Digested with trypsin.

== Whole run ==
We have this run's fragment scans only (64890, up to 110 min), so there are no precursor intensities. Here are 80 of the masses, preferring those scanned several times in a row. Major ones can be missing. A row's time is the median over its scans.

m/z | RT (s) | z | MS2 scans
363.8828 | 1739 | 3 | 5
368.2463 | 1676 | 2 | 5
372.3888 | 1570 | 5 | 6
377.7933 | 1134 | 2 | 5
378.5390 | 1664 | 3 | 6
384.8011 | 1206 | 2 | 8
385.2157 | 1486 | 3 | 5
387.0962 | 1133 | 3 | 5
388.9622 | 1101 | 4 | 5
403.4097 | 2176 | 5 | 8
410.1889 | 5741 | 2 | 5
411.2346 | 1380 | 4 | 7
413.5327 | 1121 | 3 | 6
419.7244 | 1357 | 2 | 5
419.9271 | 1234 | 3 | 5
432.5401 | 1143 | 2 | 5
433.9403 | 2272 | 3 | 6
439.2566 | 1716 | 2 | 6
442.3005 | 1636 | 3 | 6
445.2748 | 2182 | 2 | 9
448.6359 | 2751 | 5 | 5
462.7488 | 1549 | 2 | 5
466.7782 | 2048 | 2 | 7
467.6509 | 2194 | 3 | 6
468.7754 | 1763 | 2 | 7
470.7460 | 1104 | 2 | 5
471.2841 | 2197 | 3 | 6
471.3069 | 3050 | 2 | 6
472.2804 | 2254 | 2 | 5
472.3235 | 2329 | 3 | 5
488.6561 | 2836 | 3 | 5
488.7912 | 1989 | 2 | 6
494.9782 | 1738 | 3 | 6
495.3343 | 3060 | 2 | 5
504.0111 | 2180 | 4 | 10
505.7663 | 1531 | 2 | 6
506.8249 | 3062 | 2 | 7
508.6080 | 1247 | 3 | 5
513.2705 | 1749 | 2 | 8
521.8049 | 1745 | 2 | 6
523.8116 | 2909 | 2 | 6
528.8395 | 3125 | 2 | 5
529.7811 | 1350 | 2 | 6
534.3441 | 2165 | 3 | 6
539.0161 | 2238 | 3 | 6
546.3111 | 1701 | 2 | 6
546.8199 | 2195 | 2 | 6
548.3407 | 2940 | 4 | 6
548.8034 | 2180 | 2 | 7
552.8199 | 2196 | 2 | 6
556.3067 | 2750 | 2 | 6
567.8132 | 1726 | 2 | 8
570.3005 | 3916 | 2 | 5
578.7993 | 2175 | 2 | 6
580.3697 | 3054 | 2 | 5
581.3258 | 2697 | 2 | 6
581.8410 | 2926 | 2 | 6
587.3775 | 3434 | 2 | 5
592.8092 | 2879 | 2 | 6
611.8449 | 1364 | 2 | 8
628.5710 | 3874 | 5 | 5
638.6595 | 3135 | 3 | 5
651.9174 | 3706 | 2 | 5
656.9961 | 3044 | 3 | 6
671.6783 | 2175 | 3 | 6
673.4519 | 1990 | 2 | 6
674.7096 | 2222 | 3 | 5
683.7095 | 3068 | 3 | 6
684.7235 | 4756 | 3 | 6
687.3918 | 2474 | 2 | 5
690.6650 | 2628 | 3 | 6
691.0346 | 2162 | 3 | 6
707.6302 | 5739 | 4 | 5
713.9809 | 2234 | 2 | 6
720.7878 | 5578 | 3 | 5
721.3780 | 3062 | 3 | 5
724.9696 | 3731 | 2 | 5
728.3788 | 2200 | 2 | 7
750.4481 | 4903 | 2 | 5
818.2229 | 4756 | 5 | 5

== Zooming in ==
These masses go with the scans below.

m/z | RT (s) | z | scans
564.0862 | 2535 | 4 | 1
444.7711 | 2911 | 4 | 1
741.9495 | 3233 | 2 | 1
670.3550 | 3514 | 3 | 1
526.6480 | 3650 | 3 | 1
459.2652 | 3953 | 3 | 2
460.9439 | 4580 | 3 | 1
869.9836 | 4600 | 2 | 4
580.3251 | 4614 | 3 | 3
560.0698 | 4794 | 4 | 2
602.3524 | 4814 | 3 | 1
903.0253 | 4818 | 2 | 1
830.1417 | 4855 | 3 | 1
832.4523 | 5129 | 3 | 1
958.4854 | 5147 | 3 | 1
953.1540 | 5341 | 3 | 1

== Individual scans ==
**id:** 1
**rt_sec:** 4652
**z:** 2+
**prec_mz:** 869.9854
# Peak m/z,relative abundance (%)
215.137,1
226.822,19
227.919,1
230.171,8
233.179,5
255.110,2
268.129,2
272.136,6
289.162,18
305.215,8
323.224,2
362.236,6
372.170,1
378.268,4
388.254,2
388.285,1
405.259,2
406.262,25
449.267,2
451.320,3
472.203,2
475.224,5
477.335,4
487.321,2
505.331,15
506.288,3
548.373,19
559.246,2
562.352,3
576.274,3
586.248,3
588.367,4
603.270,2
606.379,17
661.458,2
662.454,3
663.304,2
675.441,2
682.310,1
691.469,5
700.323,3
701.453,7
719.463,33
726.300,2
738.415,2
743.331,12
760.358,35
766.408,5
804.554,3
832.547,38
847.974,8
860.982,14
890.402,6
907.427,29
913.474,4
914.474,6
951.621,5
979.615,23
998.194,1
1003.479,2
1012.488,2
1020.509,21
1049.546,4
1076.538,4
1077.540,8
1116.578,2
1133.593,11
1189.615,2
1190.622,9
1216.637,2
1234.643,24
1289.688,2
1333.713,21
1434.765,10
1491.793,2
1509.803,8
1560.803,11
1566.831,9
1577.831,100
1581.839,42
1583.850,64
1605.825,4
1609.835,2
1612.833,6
Ions assigned: 289.16 (y2), 475.22 (y4), 576.27 (y5), 663.30 (y6), 760.36 (y7), 907.43 (y8), 1020.51 (y9), 1133.59 (y10), 1234.64 (y11), 1333.71 (y12), 406.26 (b1), 505.33 (b2), 606.38 (b3), 719.46 (b4), 832.55 (b5), 979.62 (b6), 272.14 (y2-NH3), 559.25 (y5-NH3), 743.33 (y7-NH3), 372.17 (y7-NH3(2+)), 890.40 (y8-NH3), 1003.48 (y9-NH3), 1116.58 (y10-NH3), 1216.64 (y11-H2O), 487.32 (b2-H2O), 588.37 (b3-H2O), 701.45 (b4-H2O), 378.27 (a1), 477.34 (a2), 691.47 (a4), 804.55 (a5), 951.62 (a6), 860.98 (precursor-H2O(2+)), 472.20 (internal PSTGE), 586.25 (internal PSTGEN), 305.22 (tag ion)
Assignment: (tmtpro)-TVTLLFPSTGENR
Posterior probability: 0.99
Another precursor seems to contribute: (tmtpro)-GSGPYFYLPK(tmtpro), charge 2, m/z 869.00; its peaks: 449.27 (b2), 451.32 (y1), 506.29 (b3), 548.37 (y2), 661.46 (y3), 766.41 (b5), 913.47 (b6), 1076.54 (b7), 1189.62 (b8)

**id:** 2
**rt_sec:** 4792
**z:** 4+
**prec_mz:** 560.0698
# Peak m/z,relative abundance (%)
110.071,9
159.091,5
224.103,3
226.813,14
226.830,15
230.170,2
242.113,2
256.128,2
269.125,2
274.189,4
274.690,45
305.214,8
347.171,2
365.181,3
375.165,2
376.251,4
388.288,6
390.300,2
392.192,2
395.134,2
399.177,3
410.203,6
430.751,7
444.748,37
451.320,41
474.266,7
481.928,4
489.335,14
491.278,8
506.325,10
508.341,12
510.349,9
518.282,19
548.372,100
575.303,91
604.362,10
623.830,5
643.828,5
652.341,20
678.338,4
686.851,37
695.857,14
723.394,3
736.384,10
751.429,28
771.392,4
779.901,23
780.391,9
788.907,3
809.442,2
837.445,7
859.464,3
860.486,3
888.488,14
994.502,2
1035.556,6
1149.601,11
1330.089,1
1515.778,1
Ions assigned: 451.32 (y1), 548.37 (y2), 274.69 (y2(2+)), 491.28 (b2), 604.36 (b3), 751.43 (b4), 888.49 (b5), 444.75 (b5(2+)), 1035.56 (b6), 518.28 (b6(2+)), 1149.60 (b7), 575.30 (b7(2+)), 623.83 (b8(2+)), 652.34 (b9(2+)), 695.86 (b10(2+)), 788.91 (b12(2+)), 643.83 (b9-NH3(2+)), 686.85 (b10-H2O(2+)), 736.38 (b11-H2O(2+)), 779.90 (b12-H2O(2+)), 780.39 (b12-NH3(2+)), 224.10 (internal PGS-H2O), 242.11 (internal PGS), 269.13 (internal NPG), 399.18 (internal HFN), 110.07 (immonium H), 305.21 (tag ion)
Assignment: (tmtpro)-GEIFHFNPGSVSIPK(tmtpro)
Posterior probability: 0.99

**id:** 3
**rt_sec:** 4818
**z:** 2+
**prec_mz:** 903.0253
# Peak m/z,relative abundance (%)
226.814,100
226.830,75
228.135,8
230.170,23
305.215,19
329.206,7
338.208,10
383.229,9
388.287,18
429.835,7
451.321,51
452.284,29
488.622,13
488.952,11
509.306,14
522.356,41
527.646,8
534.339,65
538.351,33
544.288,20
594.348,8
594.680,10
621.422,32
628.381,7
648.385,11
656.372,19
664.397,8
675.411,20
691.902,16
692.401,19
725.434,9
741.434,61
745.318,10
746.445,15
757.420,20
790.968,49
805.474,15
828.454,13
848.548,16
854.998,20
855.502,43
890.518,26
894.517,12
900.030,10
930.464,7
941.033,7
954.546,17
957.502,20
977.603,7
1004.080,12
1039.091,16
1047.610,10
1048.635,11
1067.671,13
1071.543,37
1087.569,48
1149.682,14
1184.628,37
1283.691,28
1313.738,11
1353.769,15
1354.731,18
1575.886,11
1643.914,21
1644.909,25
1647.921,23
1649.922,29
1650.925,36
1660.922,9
Ions assigned: 451.32 (y1), 522.36 (y2), 621.42 (y3), 848.55 (y5), 977.60 (y6), 1048.64 (y7), 1149.68 (y8), 1353.77 (y10), 452.28 (b1), 509.31 (b2), 656.37 (b3), 757.42 (b4), 828.45 (b5), 957.50 (b6), 1071.54 (b7), 1184.63 (b8), 1283.69 (b9), 1354.73 (b10), 628.38 (a3), 894.52 (precursor-NH3(2+)), 305.22 (tag ion)
Assignment: (tmtpro)-FGFTAENIVAK(tmtpro)
Posterior probability: 0.99

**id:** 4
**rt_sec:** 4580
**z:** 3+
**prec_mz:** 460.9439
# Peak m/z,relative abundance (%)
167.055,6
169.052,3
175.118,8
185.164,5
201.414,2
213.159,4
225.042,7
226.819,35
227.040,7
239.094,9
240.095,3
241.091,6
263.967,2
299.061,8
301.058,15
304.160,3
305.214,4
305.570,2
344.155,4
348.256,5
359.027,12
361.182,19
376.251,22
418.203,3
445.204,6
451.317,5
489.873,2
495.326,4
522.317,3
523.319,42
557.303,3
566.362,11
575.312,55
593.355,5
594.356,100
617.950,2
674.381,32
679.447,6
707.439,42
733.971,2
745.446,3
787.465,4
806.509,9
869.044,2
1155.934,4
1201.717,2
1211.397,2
Ions assigned: 175.12 (y1), 304.16 (y2), 361.18 (y3), 575.31 (y5), 674.38 (y6), 787.47 (y7), 376.25 (b1), 523.32 (b2), 594.36 (b3), 707.44 (b4), 806.51 (b5), 344.16 (y3-NH3), 445.20 (y4-NH3), 557.30 (y5-H2O), 348.26 (a1), 495.33 (a2), 566.36 (a3), 679.45 (a4), 185.16 (internal IV-CO), 213.16 (internal IV), 305.21 (tag ion)
Assignment: (tmtpro)-AFAIVITGER
Posterior probability: 0.99

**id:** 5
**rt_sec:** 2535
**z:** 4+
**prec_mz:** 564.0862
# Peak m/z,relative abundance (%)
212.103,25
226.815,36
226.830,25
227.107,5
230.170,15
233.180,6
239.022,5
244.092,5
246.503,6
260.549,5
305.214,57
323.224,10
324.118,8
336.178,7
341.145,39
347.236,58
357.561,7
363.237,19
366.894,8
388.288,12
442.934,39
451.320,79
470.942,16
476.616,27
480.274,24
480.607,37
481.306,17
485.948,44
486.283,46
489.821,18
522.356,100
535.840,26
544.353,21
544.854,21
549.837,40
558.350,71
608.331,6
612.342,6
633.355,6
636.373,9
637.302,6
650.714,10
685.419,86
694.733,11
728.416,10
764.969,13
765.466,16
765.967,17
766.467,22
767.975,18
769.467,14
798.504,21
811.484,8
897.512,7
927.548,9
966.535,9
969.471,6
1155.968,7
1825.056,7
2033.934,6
Ions assigned: no ion series assigned
Assignment: no reliable match

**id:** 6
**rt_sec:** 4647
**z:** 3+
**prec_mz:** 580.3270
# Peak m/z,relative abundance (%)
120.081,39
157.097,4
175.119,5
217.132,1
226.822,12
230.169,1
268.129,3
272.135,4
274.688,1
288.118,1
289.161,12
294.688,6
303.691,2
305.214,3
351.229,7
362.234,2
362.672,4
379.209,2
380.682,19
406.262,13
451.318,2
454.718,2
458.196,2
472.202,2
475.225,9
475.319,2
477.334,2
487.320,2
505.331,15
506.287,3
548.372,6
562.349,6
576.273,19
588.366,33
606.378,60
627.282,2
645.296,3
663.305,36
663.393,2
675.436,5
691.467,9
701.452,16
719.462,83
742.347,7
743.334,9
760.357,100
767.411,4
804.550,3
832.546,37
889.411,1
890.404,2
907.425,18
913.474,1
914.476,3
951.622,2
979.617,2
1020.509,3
Same neutral mass as scan 1, in a different charge state and at about the same time. Shared peaks include scan 1's b6, y2, y4, y5, y6, y7, y8 and y9.
Ions assigned: 175.12 (y1), 289.16 (y2), 475.23 (y4), 576.27 (y5), 663.31 (y6), 760.36 (y7), 380.68 (y7(2+)), 907.43 (y8), 1020.51 (y9), 406.26 (b1), 505.33 (b2), 606.38 (b3), 719.46 (b4), 832.55 (b5), 979.62 (b6), 272.14 (y2-NH3), 458.20 (y4-NH3), 645.30 (y6-H2O), 742.35 (y7-H2O), 743.33 (y7-NH3), 889.41 (y8-H2O), 890.40 (y8-NH3), 487.32 (b2-H2O), 588.37 (b3-H2O), 701.45 (b4-H2O), 477.33 (a2), 691.47 (a4), 804.55 (a5), 951.62 (a6), 288.12 (internal TGE), 472.20 (internal PSTGE), 120.08 (immonium F), 305.21 (tag ion)
Assignment: (tmtpro)-TVTLLFPSTGENR
Posterior probability: 0.99

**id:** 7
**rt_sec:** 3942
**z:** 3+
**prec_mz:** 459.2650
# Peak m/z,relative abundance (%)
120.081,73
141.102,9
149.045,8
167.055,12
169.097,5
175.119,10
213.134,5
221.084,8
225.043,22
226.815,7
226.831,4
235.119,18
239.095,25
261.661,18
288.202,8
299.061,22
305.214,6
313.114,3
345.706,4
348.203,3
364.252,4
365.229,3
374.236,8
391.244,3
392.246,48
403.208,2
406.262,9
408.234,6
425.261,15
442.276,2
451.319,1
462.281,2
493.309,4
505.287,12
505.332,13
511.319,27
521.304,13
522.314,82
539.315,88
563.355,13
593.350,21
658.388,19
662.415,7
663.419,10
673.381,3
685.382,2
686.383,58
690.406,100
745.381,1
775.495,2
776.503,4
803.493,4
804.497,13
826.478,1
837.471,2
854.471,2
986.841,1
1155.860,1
Ions assigned: 175.12 (y1), 288.20 (y2), 425.26 (y3), 213.13 (y3(2+)), 522.31 (y4), 261.66 (y4(2+)), 593.35 (y5), 690.41 (y6), 345.71 (y6(2+)), 837.47 (y7), 392.25 (b1), 539.32 (b2), 686.38 (b3), 854.47 (b5), 408.23 (y3-NH3), 505.29 (y4-NH3), 673.38 (y6-NH3), 521.30 (b2-H2O), 364.25 (a1), 511.32 (a2), 658.39 (a3), 826.48 (a5), 141.10 (internal PA-CO), 169.10 (internal PA), 235.12 (internal PH), 348.20 (internal PHL), 403.21 (internal PAPH), 120.08 (immonium F), 305.21 (tag ion)
Assignment: (tmtpro)-SFFPAPHLR
Posterior probability: 0.99

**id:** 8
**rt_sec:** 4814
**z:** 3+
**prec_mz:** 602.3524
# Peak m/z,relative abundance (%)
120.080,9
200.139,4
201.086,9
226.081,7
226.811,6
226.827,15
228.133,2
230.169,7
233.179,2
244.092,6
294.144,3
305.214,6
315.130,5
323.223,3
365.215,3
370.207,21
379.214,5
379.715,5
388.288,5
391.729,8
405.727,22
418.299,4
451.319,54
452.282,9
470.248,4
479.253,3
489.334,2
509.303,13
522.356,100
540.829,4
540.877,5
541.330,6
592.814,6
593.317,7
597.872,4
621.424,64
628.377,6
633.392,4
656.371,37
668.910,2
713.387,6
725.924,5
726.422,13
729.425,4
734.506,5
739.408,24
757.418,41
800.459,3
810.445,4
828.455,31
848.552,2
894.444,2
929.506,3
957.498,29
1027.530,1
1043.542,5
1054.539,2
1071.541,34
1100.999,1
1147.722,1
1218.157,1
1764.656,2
Same neutral mass as scan 3, in a different charge state and at about the same time. Shared peaks include that scan's b4, b5, b6, b7, y1, y2, y3 and y5.
Ions assigned: 451.32 (y1), 522.36 (y2), 621.42 (y3), 734.51 (y4), 848.55 (y5), 452.28 (b1), 509.30 (b2), 656.37 (b3), 757.42 (b4), 828.46 (b5), 957.50 (b6), 1071.54 (b7), 739.41 (b4-H2O), 810.45 (b5-H2O), 628.38 (a3), 729.43 (a4), 800.46 (a5), 929.51 (a6), 1043.54 (a7), 200.14 (internal NI-CO), 201.09 (internal AE), 226.08 (internal EN-H2O), 228.13 (internal NI), 244.09 (internal EN), 315.13 (internal AEN), 120.08 (immonium F), 305.21 (tag ion)
Assignment: (tmtpro)-FGFTAENIVAK(tmtpro)
Posterior probability: 0.99

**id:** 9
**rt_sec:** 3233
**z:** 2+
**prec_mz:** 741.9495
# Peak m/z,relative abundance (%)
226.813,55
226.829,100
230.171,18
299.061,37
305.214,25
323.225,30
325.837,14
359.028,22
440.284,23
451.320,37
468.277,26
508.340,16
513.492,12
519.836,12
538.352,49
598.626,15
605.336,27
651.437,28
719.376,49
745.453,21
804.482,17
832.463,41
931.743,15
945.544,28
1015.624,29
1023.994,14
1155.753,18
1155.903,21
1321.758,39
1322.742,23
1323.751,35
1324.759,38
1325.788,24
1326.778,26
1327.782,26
Ions assigned: 451.32 (y1), 538.35 (y2), 651.44 (y3), 1015.62 (y6), 468.28 (b1), 605.34 (b2), 719.38 (b3), 832.46 (b4), 945.54 (b5), 440.28 (a1), 305.21 (tag ion)
Assignment: (tmtpro)-YHNILSK(tmtpro)
Posterior probability: 0.99

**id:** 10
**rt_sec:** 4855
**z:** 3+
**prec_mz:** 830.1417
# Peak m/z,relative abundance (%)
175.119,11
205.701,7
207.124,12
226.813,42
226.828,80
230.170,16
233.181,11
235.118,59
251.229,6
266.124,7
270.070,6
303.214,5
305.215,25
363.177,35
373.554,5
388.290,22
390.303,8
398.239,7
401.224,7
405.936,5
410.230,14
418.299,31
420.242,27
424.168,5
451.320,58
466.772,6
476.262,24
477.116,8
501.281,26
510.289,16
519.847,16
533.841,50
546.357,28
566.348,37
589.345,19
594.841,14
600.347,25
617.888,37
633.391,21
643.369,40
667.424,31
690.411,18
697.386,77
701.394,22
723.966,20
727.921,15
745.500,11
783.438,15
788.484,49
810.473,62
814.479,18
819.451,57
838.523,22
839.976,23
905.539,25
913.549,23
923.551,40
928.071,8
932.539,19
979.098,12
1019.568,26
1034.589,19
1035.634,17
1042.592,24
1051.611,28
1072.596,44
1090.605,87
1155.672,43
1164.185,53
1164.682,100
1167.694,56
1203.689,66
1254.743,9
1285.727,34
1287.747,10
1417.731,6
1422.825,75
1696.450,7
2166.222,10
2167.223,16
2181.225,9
Ions assigned: 451.32 (y1), 566.35 (y2), 697.39 (y3), 810.47 (y4), 923.55 (y5), 1051.61 (y6), 594.84 (y7(2+)), 1285.73 (y8), 643.37 (y8(2+)), 418.30 (b1), 546.36 (b2), 633.39 (b3), 690.41 (b4), 819.45 (b5), 932.54 (b6), 1019.57 (b7), 1090.61 (b8), 1203.69 (b9), 783.44 (b12(2+)), 839.98 (b13(2+)), 905.54 (y5-H2O), 1034.59 (y6-NH3), 1072.60 (b8-H2O), 390.30 (a1), 207.12 (internal PH-CO), 235.12 (internal PH), 266.12 (internal HQ), 363.18 (internal PHQ), 476.26 (internal IPHQ), 589.35 (internal PHQLI), 305.22 (tag ion)
Assignment: (tmtpro)-IQSGELSAIPHQLIMDK(tmtpro)
Posterior probability: 0.99
Another precursor seems to contribute: (tmtpro)-DLTK(tmtpro)PAVLEVITPTQVR, charge 3, m/z 830.17; its peaks: 175.12 (y1), 600.35 (y5), 701.39 (y6), 814.48 (y7), 913.55 (y8), 1042.59 (y9), 1155.67 (y10), 1254.74 (y11), 1422.83 (y13)

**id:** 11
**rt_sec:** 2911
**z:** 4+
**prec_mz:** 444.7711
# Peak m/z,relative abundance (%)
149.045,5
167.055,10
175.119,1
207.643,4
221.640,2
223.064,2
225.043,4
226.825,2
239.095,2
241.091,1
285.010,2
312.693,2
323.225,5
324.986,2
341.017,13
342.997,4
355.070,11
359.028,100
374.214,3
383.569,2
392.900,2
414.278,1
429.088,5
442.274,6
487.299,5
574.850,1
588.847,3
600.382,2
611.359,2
Ions assigned: 175.12 (y1), 611.36 (y8(2+)), 442.27 (b1), 221.64 (b1(2+)), 414.28 (a1)
Assignment: (tmtpro)-HIAVK(tmtpro)ESEVR
Posterior probability: 0.45

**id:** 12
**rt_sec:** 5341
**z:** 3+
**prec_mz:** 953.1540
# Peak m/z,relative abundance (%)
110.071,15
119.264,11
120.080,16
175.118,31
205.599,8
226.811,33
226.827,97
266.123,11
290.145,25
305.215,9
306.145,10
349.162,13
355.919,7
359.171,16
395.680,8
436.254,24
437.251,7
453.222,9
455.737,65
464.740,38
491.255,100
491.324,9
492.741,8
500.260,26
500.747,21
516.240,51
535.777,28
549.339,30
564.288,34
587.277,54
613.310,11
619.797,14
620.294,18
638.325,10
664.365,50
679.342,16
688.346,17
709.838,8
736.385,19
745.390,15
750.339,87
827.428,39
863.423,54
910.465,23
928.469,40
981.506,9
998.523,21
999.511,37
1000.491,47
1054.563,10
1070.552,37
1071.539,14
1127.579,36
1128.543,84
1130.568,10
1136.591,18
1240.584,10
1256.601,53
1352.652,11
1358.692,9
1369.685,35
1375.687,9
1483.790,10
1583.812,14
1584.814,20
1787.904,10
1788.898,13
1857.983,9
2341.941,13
Ions assigned: 175.12 (y1), 290.15 (y2), 516.24 (y4), 587.28 (y5), 750.34 (y6), 863.42 (y7), 1000.49 (y8), 500.75 (y8(2+)), 1128.54 (y10), 1256.60 (y11), 1369.69 (y12), 1583.81 (y14), 1787.90 (y16), 436.25 (b1), 549.34 (b2), 664.37 (b3), 827.43 (b4), 928.47 (b5), 999.51 (b6), 1070.55 (b7), 1127.58 (b8), 1375.69 (b10), 1857.98 (b15), 1054.56 (b17(2+)), 619.80 (y11-H2O(2+)), 620.29 (y11-NH3(2+)), 1352.65 (y12-NH3), 910.47 (b5-H2O), 981.51 (b6-H2O), 266.12 (internal GAH), 306.15 (internal GFT), 110.07 (immonium H), 120.08 (immonium F), 305.22 (tag ion), 1584.81 (y14 isotope), 1788.90 (y16 isotope)
Assignment: (tmtpro)-MIDYTAAGFTLLQGAHLYAPEDR
Posterior probability: 0.99

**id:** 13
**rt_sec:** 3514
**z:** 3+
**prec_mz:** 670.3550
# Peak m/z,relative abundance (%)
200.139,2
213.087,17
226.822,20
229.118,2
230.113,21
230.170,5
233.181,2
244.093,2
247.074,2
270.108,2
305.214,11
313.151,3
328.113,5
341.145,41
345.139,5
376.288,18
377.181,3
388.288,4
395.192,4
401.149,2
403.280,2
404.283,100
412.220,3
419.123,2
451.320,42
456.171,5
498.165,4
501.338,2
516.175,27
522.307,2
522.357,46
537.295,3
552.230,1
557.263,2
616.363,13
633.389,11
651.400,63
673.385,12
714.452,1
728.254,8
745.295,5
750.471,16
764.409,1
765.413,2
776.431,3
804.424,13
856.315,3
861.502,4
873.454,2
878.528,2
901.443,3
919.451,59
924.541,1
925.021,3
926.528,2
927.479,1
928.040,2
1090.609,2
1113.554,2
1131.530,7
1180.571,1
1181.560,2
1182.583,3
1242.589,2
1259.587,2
Ions assigned: 451.32 (y1), 522.36 (y2), 651.40 (y3), 750.47 (y4), 878.53 (y5), 1090.61 (y7), 404.28 (b1), 501.34 (b2), 616.36 (b3), 673.39 (b4), 804.42 (b5), 919.45 (b6), 1131.53 (b8), 1259.59 (b9), 633.39 (y3-H2O), 861.50 (y5-NH3), 537.30 (y7-NH3(2+)), 901.44 (b6-H2O), 376.29 (a1), 776.43 (a5), 213.09 (internal PN(deam)), 229.12 (internal VE), 244.09 (internal DQ), 247.07 (internal MD), 270.11 (internal PN(deam)G), 328.11 (internal DPD), 341.15 (internal PDQ), 401.15 (internal PN(deam)GM), 419.12 (internal N(deam)GMD), 456.17 (internal DPDQ), 516.18 (internal PN(deam)GMD), 305.21 (tag ion)
Assignment: (tmtpro)-VPN(deam)GMDPDQVEAK(tmtpro)
Posterior probability: 0.99

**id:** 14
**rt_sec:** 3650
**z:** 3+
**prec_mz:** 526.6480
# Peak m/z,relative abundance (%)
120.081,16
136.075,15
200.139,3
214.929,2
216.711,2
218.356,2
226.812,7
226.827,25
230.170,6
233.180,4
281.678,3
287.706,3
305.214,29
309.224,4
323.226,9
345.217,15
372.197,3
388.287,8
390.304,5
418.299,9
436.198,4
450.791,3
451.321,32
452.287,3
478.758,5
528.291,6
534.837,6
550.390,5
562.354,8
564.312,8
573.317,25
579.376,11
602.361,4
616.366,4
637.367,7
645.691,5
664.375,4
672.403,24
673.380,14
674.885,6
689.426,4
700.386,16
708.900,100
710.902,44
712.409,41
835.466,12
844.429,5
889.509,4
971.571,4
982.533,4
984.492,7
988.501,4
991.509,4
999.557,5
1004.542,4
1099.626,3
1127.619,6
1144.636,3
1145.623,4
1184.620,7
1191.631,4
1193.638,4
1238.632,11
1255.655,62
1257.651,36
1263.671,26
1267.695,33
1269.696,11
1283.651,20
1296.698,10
Ions assigned: 451.32 (y1), 579.38 (y2), 889.51 (y4), 1004.54 (y5), 418.30 (b1), 287.71 (b2(2+)), 689.43 (b3), 345.22 (b3(2+)), 999.56 (b5), 1127.62 (b6), 564.31 (b6(2+)), 562.35 (y2-NH3), 281.68 (y2-NH3(2+)), 672.40 (b3-NH3), 835.47 (b4-NH3), 982.53 (b5-NH3), 390.30 (a1), 971.57 (a5), 1099.63 (a6), 120.08 (immonium F), 136.08 (immonium Y), 305.21 (tag ion)
Assignment: (tmtpro)-IRDYFQK(tmtpro)
Posterior probability: 0.95

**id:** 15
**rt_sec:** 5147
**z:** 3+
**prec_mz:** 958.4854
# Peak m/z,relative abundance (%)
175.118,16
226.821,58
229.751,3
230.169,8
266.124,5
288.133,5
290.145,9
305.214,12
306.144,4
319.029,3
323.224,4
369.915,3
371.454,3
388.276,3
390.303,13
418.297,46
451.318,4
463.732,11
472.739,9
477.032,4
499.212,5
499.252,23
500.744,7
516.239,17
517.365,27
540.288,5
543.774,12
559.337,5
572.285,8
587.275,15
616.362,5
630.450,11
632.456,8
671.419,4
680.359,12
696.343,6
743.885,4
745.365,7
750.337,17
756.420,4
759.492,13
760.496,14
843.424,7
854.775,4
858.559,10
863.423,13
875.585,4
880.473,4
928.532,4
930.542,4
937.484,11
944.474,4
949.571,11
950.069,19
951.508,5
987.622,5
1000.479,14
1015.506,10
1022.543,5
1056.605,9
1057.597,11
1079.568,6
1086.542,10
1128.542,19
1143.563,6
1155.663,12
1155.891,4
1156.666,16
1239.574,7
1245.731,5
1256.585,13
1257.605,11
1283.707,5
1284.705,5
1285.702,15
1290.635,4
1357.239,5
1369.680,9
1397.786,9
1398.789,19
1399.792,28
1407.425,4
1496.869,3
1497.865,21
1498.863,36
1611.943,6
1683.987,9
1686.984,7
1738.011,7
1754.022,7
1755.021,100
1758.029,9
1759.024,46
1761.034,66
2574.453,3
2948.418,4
Relative to scan 12, this peptide measures about 15.99 Da heavier. The peaks in common include that scan's y4, y5, y6, y7, y8, y8(2+), y10 and y12. Shifted by that mass: that scan's b3 to 680.36, b4 to 843.42, b5 to 944.47, b6 to 1015.51, b7 to 1086.54.
Ions assigned: 175.12 (y1), 290.15 (y2), 516.24 (y4), 587.28 (y5), 750.34 (y6), 863.42 (y7), 1000.48 (y8), 500.74 (y8(2+)), 1128.54 (y10), 1369.68 (y12), 680.36 (b3), 843.42 (b4), 944.47 (b5), 1015.51 (b6), 1086.54 (b7), 1143.56 (b8), 1290.64 (b9), 499.21 (y4-NH3), 1239.57 (y11-NH3), 616.36 (b3-CH4SO), 880.47 (b5-CH4SO), 951.51 (b6-CH4SO), 1022.54 (b7-CH4SO), 1079.57 (b8-CH4SO), 305.21 (tag ion)
Assignment: (tmtpro)-M(ox)IDYTAAGFTLLQGAHLYAPEDR
Posterior probability: 0.98
Another precursor seems to contribute: (tmtpro)-LVLEVQQQLGGGIVR, charge 2, m/z 957.08; its peaks: 517.37 (b2), 630.45 (b3), 671.42 (y7), 759.49 (b4), 858.56 (b5), 1283.71 (y12)

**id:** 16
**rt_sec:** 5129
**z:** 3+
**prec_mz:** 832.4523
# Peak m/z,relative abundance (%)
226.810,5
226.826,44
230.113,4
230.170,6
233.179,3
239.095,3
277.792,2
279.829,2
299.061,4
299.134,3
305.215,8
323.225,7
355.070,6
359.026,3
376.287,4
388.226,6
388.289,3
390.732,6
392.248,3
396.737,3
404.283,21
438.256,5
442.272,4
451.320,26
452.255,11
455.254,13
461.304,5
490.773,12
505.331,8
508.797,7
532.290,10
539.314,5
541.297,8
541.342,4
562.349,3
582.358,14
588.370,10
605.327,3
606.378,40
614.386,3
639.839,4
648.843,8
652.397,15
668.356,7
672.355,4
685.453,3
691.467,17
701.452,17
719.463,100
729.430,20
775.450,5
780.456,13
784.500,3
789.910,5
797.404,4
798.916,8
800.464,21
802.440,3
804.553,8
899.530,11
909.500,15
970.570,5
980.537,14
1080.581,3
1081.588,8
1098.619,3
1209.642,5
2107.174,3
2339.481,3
Ions assigned: 451.32 (y1), 582.36 (y2), 729.43 (y3), 800.46 (y4), 899.53 (y5), 970.57 (y6), 1098.62 (y7), 392.25 (b1), 539.31 (b2), 652.40 (b3), 780.46 (b4), 909.50 (b5), 980.54 (b6), 1081.59 (b7), 1209.64 (b8), 305.22 (tag ion)
Assignment: (tmtpro)-SFIQEATQSTQAVAFMK(tmtpro)
Posterior probability: 0.99

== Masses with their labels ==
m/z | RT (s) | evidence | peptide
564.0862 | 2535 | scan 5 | unassigned
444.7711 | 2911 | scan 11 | (tmtpro)-HIAVK(tmtpro)ESEVR (only a guess)
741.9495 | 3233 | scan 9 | (tmtpro)-YHNILSK(tmtpro)
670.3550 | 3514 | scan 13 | (tmtpro)-VPN(deam)GMDPDQVEAK(tmtpro)
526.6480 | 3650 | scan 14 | (tmtpro)-IRDYFQK(tmtpro)
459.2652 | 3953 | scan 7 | (tmtpro)-SFFPAPHLR
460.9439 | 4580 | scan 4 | (tmtpro)-AFAIVITGER
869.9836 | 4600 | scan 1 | (tmtpro)-TVTLLFPSTGENR
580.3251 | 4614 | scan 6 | (tmtpro)-TVTLLFPSTGENR
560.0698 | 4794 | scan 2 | (tmtpro)-GEIFHFNPGSVSIPK(tmtpro)
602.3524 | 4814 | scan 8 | (tmtpro)-FGFTAENIVAK(tmtpro)
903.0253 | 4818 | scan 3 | (tmtpro)-FGFTAENIVAK(tmtpro)
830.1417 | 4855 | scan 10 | (tmtpro)-IQSGELSAIPHQLIMDK(tmtpro)
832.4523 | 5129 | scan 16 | (tmtpro)-SFIQEATQSTQAVAFMK(tmtpro)
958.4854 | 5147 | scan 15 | (tmtpro)-M(ox)IDYTAAGFTLLQGAHLYAPEDR
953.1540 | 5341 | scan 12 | (tmtpro)-MIDYTAAGFTLLQGAHLYAPEDR